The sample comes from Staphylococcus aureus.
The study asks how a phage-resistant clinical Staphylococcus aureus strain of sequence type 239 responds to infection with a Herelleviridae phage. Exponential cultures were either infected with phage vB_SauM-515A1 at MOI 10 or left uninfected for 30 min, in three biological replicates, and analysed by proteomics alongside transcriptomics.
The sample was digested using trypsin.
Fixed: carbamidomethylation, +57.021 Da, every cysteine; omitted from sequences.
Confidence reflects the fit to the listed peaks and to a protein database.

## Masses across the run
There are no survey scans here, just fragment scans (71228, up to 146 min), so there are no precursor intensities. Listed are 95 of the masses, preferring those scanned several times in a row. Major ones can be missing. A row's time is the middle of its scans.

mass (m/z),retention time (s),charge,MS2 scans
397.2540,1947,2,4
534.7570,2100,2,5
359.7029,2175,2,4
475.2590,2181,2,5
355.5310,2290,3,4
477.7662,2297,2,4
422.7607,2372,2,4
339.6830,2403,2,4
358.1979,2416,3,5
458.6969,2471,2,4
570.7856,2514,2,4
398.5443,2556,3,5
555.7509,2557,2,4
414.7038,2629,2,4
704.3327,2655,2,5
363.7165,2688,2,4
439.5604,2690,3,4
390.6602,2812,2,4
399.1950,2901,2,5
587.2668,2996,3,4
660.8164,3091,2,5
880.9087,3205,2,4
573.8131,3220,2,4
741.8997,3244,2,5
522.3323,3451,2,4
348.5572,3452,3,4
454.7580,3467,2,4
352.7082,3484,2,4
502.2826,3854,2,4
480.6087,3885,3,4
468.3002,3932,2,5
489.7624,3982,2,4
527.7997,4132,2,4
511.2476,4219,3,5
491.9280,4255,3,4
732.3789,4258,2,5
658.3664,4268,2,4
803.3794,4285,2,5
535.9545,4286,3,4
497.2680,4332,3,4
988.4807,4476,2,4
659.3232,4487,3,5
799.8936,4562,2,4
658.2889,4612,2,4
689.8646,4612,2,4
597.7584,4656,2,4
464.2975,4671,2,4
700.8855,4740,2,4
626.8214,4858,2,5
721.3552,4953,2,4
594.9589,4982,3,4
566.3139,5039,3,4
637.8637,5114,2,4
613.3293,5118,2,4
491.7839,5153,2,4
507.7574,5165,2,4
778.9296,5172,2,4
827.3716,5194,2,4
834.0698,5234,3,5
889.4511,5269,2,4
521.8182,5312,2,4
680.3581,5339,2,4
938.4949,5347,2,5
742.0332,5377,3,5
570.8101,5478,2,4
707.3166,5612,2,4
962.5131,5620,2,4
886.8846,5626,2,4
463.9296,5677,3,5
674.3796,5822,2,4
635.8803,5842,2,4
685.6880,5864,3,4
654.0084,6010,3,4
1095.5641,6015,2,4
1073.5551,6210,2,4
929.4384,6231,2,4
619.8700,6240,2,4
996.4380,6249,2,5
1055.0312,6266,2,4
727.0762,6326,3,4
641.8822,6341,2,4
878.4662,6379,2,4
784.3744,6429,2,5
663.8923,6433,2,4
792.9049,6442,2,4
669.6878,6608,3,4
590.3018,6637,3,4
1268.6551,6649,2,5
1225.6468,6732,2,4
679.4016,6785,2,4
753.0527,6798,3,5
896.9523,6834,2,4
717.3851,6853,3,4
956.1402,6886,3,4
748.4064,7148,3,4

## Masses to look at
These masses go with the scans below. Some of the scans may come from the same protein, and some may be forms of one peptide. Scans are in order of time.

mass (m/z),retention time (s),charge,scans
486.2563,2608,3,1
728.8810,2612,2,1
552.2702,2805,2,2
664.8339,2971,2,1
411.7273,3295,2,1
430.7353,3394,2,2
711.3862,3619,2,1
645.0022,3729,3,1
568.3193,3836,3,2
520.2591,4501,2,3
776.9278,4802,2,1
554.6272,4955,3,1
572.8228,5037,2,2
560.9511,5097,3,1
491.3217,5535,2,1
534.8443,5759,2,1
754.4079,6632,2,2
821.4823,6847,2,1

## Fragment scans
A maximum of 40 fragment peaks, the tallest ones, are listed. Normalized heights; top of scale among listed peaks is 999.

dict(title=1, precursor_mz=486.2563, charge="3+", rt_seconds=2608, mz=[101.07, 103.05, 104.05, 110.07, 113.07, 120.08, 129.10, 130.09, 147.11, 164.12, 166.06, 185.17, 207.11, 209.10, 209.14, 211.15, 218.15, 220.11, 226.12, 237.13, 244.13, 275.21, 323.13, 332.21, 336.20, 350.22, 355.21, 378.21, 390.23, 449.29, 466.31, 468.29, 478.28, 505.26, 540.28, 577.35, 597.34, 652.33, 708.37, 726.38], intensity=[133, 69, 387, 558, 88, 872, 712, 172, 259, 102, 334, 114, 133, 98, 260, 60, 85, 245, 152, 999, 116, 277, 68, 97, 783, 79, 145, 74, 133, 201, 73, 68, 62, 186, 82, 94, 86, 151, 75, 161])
Peaks accounted for: 147.11 (y1), 275.21 (y2), 390.23 (y3), 505.26 (y4), 652.33 (y5), 237.13 (b2), 336.20 (b3), 449.29 (b4), 577.35 (b5), 129.10 (y1-H2O), 130.09 (y1-NH3), 244.13 (y4-H2O 2+), 209.14 (a2), 350.22 (internal-HVL), 478.28 (internal-HVLQ), 101.07 (imm(Q)), 110.07 (imm(H)), 120.08 (imm(F))
Top hit: VHVLQNNFDDKK
Probability: 0.99
Also possible: nothing close

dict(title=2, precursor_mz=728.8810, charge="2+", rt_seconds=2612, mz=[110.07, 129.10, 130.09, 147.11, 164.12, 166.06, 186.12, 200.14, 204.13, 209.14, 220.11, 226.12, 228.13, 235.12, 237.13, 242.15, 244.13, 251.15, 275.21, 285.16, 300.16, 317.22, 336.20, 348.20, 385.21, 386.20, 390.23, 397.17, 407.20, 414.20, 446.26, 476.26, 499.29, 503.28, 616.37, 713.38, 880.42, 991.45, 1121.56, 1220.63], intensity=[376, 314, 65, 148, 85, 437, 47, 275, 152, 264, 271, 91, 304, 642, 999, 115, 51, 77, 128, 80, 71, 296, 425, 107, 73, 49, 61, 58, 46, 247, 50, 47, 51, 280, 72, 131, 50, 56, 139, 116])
The same neutral mass as scan 1, at another charge and at about the same time. The peaks in common include that scan's b2, b3, y1, y2 and y3.
Peaks accounted for: 147.11 (y1), 275.21 (y2), 390.23 (y3), 880.42 (y7), 1121.56 (y9), 1220.63 (y10), 237.13 (b2), 336.20 (b3), 129.10 (y1-H2O), 130.09 (y1-NH3), 991.45 (y8-NH3), 209.14 (a2), 110.07 (imm(H))
Top hit: VHVLQNNFDDKK
Probability: 0.99
Also possible: nothing close

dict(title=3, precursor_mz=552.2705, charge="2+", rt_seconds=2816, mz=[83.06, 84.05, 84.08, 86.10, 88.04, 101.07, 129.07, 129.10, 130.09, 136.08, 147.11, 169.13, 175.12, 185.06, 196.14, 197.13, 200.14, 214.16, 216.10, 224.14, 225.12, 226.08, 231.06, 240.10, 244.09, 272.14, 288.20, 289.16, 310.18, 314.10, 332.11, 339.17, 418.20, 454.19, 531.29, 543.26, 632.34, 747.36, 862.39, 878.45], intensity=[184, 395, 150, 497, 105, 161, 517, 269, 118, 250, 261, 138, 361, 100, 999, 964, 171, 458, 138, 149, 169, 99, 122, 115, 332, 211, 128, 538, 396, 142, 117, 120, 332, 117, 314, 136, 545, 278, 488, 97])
Peaks accounted for: 175.12 (y1), 289.16 (y2), 418.20 (y3), 531.29 (y4), 632.34 (y5), 747.36 (y6), 862.39 (y7), 272.14 (y2-NH3), 224.14 (b2-H2O), 225.12 (b2-NH3), 339.17 (b3-H2O), 454.19 (b4-H2O), 101.07 (a1), 214.16 (a2), 543.26 (precursor-H2O 2+), 216.10 (internal-EN-CO), 226.08 (internal-EN-H2O), 231.06 (internal-DD), 244.09 (internal-EN), 314.10 (internal-DDT-H2O), 332.11 (internal-DDT), 84.05 (imm(E-H2O)), 86.10 (imm(L/I)), 88.04 (imm(D))
Top hit: QIDDTLENR
Probability: 0.99
Also possible: nothing close

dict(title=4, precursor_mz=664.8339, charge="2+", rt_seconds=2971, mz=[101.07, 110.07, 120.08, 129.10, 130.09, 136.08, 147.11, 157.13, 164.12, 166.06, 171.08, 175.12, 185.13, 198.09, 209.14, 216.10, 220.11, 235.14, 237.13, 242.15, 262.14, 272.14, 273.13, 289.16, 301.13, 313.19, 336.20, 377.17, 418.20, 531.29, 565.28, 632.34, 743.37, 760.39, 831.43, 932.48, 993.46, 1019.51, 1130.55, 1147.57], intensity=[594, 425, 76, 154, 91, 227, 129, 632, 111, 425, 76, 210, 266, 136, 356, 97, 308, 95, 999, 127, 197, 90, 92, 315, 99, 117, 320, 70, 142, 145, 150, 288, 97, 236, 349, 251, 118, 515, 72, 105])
Against scan 1, this peptide measures about 128.09 Da lighter. Recurring here: that scan's b2, b3 and y1. Moved by the same mass: scan 1's y3 to 262.14 (y2 here), y4 to 377.17 (y3 here).
Peaks accounted for: 147.11 (y1), 262.14 (y2), 377.17 (y3), 993.46 (y8), 237.13 (b2), 336.20 (b3), 129.10 (y1-H2O), 130.09 (y1-NH3), 209.14 (a2), 101.07 (imm(Q)), 110.07 (imm(H)), 120.08 (imm(F))
Top hit: VHVLQNNFDDK
Probability: 0.99
Also possible: nothing close

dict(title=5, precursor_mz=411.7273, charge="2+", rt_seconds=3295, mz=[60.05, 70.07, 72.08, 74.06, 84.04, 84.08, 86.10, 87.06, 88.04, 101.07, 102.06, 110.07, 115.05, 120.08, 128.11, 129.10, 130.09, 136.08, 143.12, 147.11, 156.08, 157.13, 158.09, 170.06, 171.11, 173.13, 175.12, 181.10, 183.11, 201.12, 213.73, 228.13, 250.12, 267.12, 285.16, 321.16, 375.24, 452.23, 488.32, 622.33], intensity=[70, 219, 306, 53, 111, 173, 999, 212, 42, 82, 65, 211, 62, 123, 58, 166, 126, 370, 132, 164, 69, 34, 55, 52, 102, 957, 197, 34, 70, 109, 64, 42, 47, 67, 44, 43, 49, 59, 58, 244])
Peaks accounted for: 175.12 (y1), 452.23 (y3), 622.33 (y5), 201.12 (b2), 158.09 (y1-NH3), 321.16 (y2-NH3), 183.11 (b2-H2O), 60.05 (a1), 173.13 (a2), 143.12 (internal-LG-CO), 171.11 (internal-LG), 228.13 (internal-LN), 285.16 (internal-GLN), 86.10 (imm(L/I)), 87.06 (imm(N)), 136.08 (imm(Y))
Top hit: SLGLNYR
Probability: 0.80
Also possible: nothing close

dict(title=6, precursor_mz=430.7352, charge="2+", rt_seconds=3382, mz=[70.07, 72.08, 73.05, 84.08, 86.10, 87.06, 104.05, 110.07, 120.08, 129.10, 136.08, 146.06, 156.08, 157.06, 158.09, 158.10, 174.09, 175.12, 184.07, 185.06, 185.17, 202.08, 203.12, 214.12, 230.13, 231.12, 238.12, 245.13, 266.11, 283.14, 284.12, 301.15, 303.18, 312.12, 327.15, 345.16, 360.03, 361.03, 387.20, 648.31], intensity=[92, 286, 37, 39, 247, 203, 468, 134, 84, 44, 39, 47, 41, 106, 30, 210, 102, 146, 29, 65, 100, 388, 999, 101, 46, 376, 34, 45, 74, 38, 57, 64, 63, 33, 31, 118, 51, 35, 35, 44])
Peaks accounted for: no ion series assigned
Top hit: unidentified

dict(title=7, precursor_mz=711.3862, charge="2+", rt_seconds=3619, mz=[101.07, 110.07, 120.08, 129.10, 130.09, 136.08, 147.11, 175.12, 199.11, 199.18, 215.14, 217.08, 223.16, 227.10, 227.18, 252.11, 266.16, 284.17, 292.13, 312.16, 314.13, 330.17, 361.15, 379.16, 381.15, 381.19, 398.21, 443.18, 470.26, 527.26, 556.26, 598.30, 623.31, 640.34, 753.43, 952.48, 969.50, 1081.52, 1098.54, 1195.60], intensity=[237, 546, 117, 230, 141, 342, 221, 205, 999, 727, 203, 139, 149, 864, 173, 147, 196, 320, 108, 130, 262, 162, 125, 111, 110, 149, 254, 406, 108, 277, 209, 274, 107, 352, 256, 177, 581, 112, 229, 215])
Peaks accounted for: 147.11 (y1), 284.17 (y2), 398.21 (y3), 527.26 (y4), 640.34 (y5), 753.43 (y6), 969.50 (y8), 1098.54 (y9), 1195.60 (y10), 598.30 (y10 2+), 227.18 (b2), 129.10 (y1-H2O), 130.09 (y1-NH3), 266.16 (y2-H2O), 381.19 (y3-NH3), 623.31 (y5-NH3), 952.48 (y8-NH3), 1081.52 (y9-NH3), 199.18 (a2), 199.11 (internal-PE-CO), 217.08 (internal-ES), 227.10 (internal-PE), 252.11 (internal-NH), 312.16 (internal-SEI-H2O), 314.13 (internal-PES), 330.17 (internal-SEI), 381.15 (internal-ENH), 443.18 (internal-PESE), 470.26 (internal-IIEN), 556.26 (internal-PESEI), 110.07 (imm(H))
Top hit: ILPESEIIENHK
Probability: 0.99
Also possible: nothing close

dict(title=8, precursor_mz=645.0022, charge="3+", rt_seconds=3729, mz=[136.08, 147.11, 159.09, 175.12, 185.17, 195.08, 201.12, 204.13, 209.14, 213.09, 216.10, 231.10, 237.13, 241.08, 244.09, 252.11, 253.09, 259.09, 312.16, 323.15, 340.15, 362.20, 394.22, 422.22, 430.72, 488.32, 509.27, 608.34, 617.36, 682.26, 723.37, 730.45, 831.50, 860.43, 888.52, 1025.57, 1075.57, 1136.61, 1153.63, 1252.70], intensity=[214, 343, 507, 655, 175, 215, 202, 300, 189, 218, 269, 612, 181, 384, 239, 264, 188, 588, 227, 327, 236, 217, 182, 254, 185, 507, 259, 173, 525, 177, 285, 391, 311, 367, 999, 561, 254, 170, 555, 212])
Peaks accounted for: 175.12 (y1), 488.32 (y4), 617.36 (y5), 730.45 (y6), 831.50 (y7), 888.52 (y8), 1025.57 (y9), 1153.63 (y10), 1252.70 (y11), 259.09 (b2), 1136.61 (y10-NH3), 241.08 (b2-H2O), 340.15 (b3-H2O), 231.10 (a2), 201.12 (internal-SI), 209.14 (internal-HV-CO), 237.13 (internal-HV), 252.11 (internal-NH), 323.15 (internal-ANH), 422.22 (internal-VANH)
Top hit: EEVANHVQHGTIESILR picked at isotope +1
Probability: 0.98
Also possible: nothing close

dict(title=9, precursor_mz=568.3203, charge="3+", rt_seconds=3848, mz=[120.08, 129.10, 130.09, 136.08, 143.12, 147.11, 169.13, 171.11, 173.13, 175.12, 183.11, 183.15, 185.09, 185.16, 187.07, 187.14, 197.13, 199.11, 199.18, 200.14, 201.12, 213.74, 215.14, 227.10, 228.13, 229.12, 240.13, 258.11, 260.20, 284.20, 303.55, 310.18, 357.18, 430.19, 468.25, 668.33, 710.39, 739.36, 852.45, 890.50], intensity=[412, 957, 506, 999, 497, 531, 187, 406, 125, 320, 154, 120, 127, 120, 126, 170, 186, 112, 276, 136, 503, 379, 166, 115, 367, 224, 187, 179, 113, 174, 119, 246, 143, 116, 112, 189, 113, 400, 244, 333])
Peaks accounted for: 147.11 (y1), 260.20 (y2), 890.50 (y8), 229.12 (b2), 357.18 (b4), 129.10 (y1-H2O), 130.09 (y1-NH3), 201.12 (a2), 228.13 (internal-GAV), 258.11 (internal-EGA), 468.25 (internal-PVAEA), 136.08 (imm(Y))
Top hit: VEGAVVEKPVAEAYLK picked at isotope +1
Probability: 0.90
Also possible: nothing close

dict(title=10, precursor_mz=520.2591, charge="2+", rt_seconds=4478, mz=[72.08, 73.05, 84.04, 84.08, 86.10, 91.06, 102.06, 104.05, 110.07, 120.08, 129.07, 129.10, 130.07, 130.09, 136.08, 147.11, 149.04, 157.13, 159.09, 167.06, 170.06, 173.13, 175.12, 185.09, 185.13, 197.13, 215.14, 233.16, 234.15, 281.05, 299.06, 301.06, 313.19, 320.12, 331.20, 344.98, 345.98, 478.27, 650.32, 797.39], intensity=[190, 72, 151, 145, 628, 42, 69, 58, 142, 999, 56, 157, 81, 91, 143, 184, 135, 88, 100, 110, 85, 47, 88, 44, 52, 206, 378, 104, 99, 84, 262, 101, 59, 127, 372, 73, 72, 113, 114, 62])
Peaks accounted for: 147.11 (y1), 234.15 (y2), 331.20 (y3), 478.27 (y4), 650.32 (y6), 797.39 (y7), 129.10 (y1-H2O), 130.09 (y1-NH3), 313.19 (y3-H2O), 102.06 (a1), 215.14 (a2), 185.09 (internal-PS), 320.12 (internal-FGD), 84.04 (imm(E-H2O)), 84.08 (imm(K-NH3)), 86.10 (imm(L/I)), 120.08 (imm(F))
Top hit: ELFGDFPSK
Probability: 0.99
Also possible: nothing close

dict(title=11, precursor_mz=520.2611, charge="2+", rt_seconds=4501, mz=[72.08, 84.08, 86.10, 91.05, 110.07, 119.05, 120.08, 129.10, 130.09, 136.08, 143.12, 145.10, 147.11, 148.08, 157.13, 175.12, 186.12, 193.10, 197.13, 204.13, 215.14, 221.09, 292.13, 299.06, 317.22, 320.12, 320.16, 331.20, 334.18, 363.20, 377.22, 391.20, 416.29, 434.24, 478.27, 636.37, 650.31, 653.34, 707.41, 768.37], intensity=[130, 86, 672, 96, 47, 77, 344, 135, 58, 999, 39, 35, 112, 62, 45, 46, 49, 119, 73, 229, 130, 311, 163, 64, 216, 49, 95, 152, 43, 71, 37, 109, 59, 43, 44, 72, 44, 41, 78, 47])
The same precursor as scan 10 and at about the same time. Shared peaks include that scan's y1, y3, y4 and y6.
Peaks accounted for: 147.11 (y1), 331.20 (y3), 478.27 (y4), 650.31 (y6), 129.10 (y1-H2O), 130.09 (y1-NH3), 215.14 (a2), 320.12 (internal-FGD), 84.08 (imm(K-NH3)), 86.10 (imm(L/I)), 120.08 (imm(F))
Top hit: ELFGDFPSK
Probability: 0.90
Also possible: nothing close
Another precursor seems to contribute: YGLAGYVIGK, charge 2, m/z 520.79; its peaks: 204.13 (y2), 221.09 (b2), 317.22 (y3), 334.18 (b3), 416.29 (y4), 636.37 (y6), 707.41 (y7)

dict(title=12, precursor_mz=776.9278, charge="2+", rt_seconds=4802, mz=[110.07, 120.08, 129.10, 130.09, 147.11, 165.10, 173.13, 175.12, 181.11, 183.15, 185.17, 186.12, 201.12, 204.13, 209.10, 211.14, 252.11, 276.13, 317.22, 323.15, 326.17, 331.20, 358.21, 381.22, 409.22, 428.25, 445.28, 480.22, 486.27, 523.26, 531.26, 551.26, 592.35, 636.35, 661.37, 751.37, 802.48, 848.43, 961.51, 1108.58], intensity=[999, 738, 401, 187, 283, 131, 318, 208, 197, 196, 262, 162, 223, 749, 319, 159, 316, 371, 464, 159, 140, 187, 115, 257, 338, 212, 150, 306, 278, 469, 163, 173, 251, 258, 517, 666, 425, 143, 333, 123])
Peaks accounted for: 147.11 (y1), 204.13 (y2), 317.22 (y3), 445.28 (y4), 592.35 (y5), 802.48 (y7), 201.12 (b2), 409.22 (b4), 523.26 (b5), 636.35 (b6), 751.37 (b7), 848.43 (b8), 961.51 (b9), 1108.58 (b10), 129.10 (y1-H2O), 130.09 (y1-NH3), 186.12 (y2-H2O), 428.25 (y4-NH3), 173.13 (a2), 381.22 (a4), 181.11 (internal-AH-CO), 183.15 (internal-PI-CO), 209.10 (internal-AH), 211.14 (internal-PI), 252.11 (internal-HN), 276.13 (internal-FQ), 323.15 (internal-AHN), 326.17 (internal-IDP), 358.21 (internal-PIF), 480.22 (internal-HNID), 486.27 (internal-PIFQ), 110.07 (imm(H)), 120.08 (imm(F))
Top hit: SLAHNIDPIFQIGK
Probability: 0.99
Also possible: nothing close

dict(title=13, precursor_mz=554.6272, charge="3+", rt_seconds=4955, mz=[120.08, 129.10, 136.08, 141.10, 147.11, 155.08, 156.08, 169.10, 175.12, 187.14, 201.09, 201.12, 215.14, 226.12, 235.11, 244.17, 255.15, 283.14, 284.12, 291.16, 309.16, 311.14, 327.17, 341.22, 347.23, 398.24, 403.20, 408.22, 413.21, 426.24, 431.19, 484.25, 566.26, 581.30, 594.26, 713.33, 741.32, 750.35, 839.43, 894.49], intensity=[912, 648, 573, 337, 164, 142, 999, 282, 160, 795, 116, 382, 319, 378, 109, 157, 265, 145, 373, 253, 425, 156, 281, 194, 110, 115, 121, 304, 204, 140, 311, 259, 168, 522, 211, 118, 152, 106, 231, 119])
Peaks accounted for: 156.08 (y1), 255.15 (y2), 413.21 (y4), 484.25 (y5), 581.30 (y6), 291.16 (y6 2+), 226.12 (internal-PAG), 284.12 (internal-PGE), 327.17 (internal-PAGT), 426.24 (internal-PAGTV), 431.19 (internal-PGEF), 594.26 (internal-PGEFY), 741.32 (internal-PGEFYF), 120.08 (imm(F)), 136.08 (imm(Y))
Top hit: VKPGEFYFIPAGTVH
Probability: 0.90
Also possible: nothing close

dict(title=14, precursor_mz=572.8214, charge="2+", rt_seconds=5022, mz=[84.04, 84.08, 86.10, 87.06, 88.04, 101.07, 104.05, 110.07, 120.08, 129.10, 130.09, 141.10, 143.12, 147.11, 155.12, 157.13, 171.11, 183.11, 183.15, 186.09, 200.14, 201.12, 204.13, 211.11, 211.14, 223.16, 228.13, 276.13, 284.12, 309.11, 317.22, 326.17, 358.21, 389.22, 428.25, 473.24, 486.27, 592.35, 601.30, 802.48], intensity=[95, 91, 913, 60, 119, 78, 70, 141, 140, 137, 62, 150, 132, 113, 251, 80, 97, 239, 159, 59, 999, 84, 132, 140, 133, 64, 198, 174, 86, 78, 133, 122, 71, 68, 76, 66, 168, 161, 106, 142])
Compared with scan 12, the neutral mass is about 408.21 Da lighter. The peaks in common include scan 12's y1, y2, y3, y5 and y7. Shifted by that mass: that scan's b6 to 228.13 (b2 here).
Peaks accounted for: 147.11 (y1), 204.13 (y2), 317.22 (y3), 592.35 (y5), 802.48 (y7), 228.13 (b2), 129.10 (y1-H2O), 130.09 (y1-NH3), 428.25 (y4-NH3), 211.11 (b2-NH3), 87.06 (a1), 200.14 (a2), 143.12 (internal-IG-CO), 171.11 (internal-IG), 183.15 (internal-PI-CO), 211.14 (internal-PI), 276.13 (internal-FQ), 326.17 (internal-IDP), 358.21 (internal-PIF), 389.22 (internal-IFQ), 473.24 (internal-DPIF), 486.27 (internal-PIFQ), 84.04 (imm(Q-NH3)), 84.08 (imm(K-NH3)), 86.10 (imm(L/I)), 88.04 (imm(D)), 101.07 (imm(Q)), 120.08 (imm(F))
Top hit: NIDPIFQIGK
Probability: 0.99
Also possible: nothing close

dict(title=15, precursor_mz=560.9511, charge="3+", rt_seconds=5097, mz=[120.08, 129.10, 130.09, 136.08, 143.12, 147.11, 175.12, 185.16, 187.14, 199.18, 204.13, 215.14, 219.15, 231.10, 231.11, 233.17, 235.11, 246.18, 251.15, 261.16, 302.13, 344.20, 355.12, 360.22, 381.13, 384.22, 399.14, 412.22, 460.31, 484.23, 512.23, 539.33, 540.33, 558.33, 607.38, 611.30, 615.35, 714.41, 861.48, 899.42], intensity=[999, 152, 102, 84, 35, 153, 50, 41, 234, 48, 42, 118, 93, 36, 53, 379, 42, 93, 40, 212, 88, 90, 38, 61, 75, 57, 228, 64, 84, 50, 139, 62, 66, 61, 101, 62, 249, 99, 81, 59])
Peaks accounted for: 147.11 (y1), 246.18 (y2), 460.31 (y4), 607.38 (y5), 399.14 (b3), 512.23 (b4), 611.30 (b5), 129.10 (y1-H2O), 130.09 (y1-NH3), 381.13 (b3-H2O), 484.23 (a4), 187.14 (internal-TL-CO), 215.14 (internal-TL), 251.15 (internal-HI), 120.08 (imm(F))
Top hit: CTHIVSNDFFTLVK
Probability: 0.99
Also possible: nothing close

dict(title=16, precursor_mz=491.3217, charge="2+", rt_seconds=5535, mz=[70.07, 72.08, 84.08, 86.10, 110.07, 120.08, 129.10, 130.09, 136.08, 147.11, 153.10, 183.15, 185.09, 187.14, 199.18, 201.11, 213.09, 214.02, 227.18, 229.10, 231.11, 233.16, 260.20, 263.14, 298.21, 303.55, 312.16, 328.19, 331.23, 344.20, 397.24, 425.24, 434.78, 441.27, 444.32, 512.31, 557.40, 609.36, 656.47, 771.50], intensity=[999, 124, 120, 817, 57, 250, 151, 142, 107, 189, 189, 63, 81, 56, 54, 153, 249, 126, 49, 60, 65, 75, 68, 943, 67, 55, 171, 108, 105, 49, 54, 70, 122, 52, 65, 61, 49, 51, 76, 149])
Peaks accounted for: 147.11 (y1), 260.20 (y2), 331.23 (y3), 444.32 (y4), 557.40 (y5), 656.47 (y6), 771.50 (y7), 434.78 (y8 2+), 425.24 (b4), 129.10 (y1-H2O), 130.09 (y1-NH3), 183.15 (a2), 397.24 (a4), 185.09 (internal-PD-CO), 199.18 (internal-IL-CO), 213.09 (internal-PD), 227.18 (internal-IL), 298.21 (internal-ILA), 312.16 (internal-PDV), 328.19 (internal-DVI), 441.27 (internal-DVIL), 609.36 (internal-PDVILA), 70.07 (imm(P)), 72.08 (imm(V)), 84.08 (imm(K-NH3)), 86.10 (imm(L/I))
Top hit: LPDVILALK
Probability: 0.99
Also possible: nothing close

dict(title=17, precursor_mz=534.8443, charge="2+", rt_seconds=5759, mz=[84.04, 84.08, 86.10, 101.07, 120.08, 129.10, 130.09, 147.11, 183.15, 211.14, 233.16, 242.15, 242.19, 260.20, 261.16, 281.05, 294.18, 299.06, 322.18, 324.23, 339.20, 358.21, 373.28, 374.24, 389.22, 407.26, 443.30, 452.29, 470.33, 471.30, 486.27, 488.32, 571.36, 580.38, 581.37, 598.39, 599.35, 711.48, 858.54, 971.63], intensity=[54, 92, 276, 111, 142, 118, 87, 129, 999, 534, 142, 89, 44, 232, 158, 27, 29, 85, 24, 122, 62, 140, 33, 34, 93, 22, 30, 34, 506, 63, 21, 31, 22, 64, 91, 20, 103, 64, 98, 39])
Peaks accounted for: 147.11 (y1), 260.20 (y2), 373.28 (y3), 470.33 (y4), 598.39 (y5), 711.48 (y6), 858.54 (y7), 971.63 (y8), 211.14 (b2), 358.21 (b3), 471.30 (b4), 599.35 (b5), 129.10 (y1-H2O), 130.09 (y1-NH3), 242.19 (y2-H2O), 581.37 (y5-NH3), 183.15 (a2), 443.30 (a4), 571.36 (a5), 233.16 (internal-LF-CO), 242.15 (internal-LQ), 261.16 (internal-LF), 324.23 (internal-PIL), 339.20 (internal-LQP), 374.24 (internal-LFL), 389.22 (internal-FLQ), 452.29 (internal-LQPI), 486.27 (internal-FLQP), 84.04 (imm(Q-NH3)), 84.08 (imm(K-NH3)), 86.10 (imm(L/I)), 101.07 (imm(Q)), 120.08 (imm(F))
Top hit: PLFLQPILK
Probability: 0.99
Also possible: nothing close

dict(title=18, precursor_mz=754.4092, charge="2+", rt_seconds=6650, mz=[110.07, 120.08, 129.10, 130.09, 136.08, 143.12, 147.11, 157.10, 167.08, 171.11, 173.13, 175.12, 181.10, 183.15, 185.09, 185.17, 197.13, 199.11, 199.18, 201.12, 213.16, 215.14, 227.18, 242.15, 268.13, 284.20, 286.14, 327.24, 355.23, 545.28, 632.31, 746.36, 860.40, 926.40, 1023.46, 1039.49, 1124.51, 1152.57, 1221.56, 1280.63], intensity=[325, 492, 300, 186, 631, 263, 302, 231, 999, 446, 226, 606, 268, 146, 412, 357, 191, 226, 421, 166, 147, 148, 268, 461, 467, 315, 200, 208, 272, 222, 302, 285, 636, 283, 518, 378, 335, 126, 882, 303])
Peaks accounted for: 175.12 (y1), 926.40 (y7), 1039.49 (y8), 1152.57 (y9), 1280.63 (y11), 227.18 (b2), 284.20 (b3), 355.23 (b4), 199.18 (a2), 327.24 (a4), 242.15 (internal-LGA), 120.08 (imm(F))
Top hit: ILGAILFEQTMDR picked at isotope +1
Probability: 0.75
Also possible: nothing close

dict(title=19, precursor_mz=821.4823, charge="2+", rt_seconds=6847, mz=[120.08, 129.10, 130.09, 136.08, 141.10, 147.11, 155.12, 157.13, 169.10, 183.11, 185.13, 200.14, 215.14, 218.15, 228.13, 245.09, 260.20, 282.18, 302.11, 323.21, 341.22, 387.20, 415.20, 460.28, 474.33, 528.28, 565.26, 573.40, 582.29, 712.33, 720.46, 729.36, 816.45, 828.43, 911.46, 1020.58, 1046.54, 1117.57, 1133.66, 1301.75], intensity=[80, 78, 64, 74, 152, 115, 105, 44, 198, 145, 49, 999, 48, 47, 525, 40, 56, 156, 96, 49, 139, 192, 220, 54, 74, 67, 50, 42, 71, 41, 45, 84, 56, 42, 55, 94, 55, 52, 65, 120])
Peaks accounted for: 147.11 (y1), 260.20 (y2), 474.33 (y4), 573.40 (y5), 720.46 (y6), 1020.58 (y9), 1133.66 (y10), 1301.75 (y12), 228.13 (b2), 341.22 (b3), 129.10 (y1-H2O), 130.09 (y1-NH3), 323.21 (b3-H2O), 200.14 (a2), 141.10 (internal-PA-CO), 157.13 (internal-AL-CO), 169.10 (internal-PA), 185.13 (internal-AL), 215.14 (internal-TL), 282.18 (internal-LPA), 582.29 (internal-PALGNE), 120.08 (imm(F))
Top hit: NILPALGNEFVTLIK
Probability: 0.99
Also possible: nothing close

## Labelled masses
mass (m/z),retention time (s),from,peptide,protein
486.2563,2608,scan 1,VHVLQNNFDDKK,RNA-binding protein (A0A6J9USS2)
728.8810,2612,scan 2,VHVLQNNFDDKK,RNA-binding protein (A0A6J9USS2)
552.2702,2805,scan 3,QIDDTLENR,RNA-binding protein (A0A6J9USS2)
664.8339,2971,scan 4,VHVLQNNFDDK,RNA-binding protein (A0A6J9USS2)
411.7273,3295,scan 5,SLGLNYR (uncertain),"artQ, if the peptide is right"
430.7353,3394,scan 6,unknown,-
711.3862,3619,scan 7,ILPESEIIENHK,gmuF
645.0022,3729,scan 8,EEVANHVQHGTIESILR picked at isotope +1,gmuF
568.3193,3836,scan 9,VEGAVVEKPVAEAYLK picked at isotope +1,artQ
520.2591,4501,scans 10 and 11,ELFGDFPSK,gmuF
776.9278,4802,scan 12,SLAHNIDPIFQIGK,RNA-binding protein (A0A6J9USS2)
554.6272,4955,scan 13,VKPGEFYFIPAGTVH,gmuF
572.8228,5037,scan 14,NIDPIFQIGK,RNA-binding protein (A0A6J9USS2)
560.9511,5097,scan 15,CTHIVSNDFFTLVK,gmuF
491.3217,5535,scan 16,LPDVILALK,artQ
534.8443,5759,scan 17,PLFLQPILK,gmuF
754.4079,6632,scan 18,ILGAILFEQTMDR picked at isotope +1 (uncertain),"fda, if the peptide is right"
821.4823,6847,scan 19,NILPALGNEFVTLIK,artQ

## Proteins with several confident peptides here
- Scans 1, 2, 3, 4, 12 and 14: 5 peptides of RNA-binding protein (SALFYP88_02164, A0A6J9USS2). These scans cover residues 12-25, 35-43 and 48-59 of its 96 residues.
- Scans 7, 8, 10, 11, 13, 15 and 17: 6 peptides of Mannose-6-phosphate isomerase (gmuF, A0A2X2K0G9). These scans cover residues 28-36, 92-100, 161-177, 181-195 and 249-274 of its 338 residues.
- Scans 9, 16 and 19: 3 peptides of Extracellular glutamine-binding protein (artQ, A0AAX2K353). These scans cover residues 182-190, 194-209 and 411-425 of its 485 residues. Scan 5 may belong here too.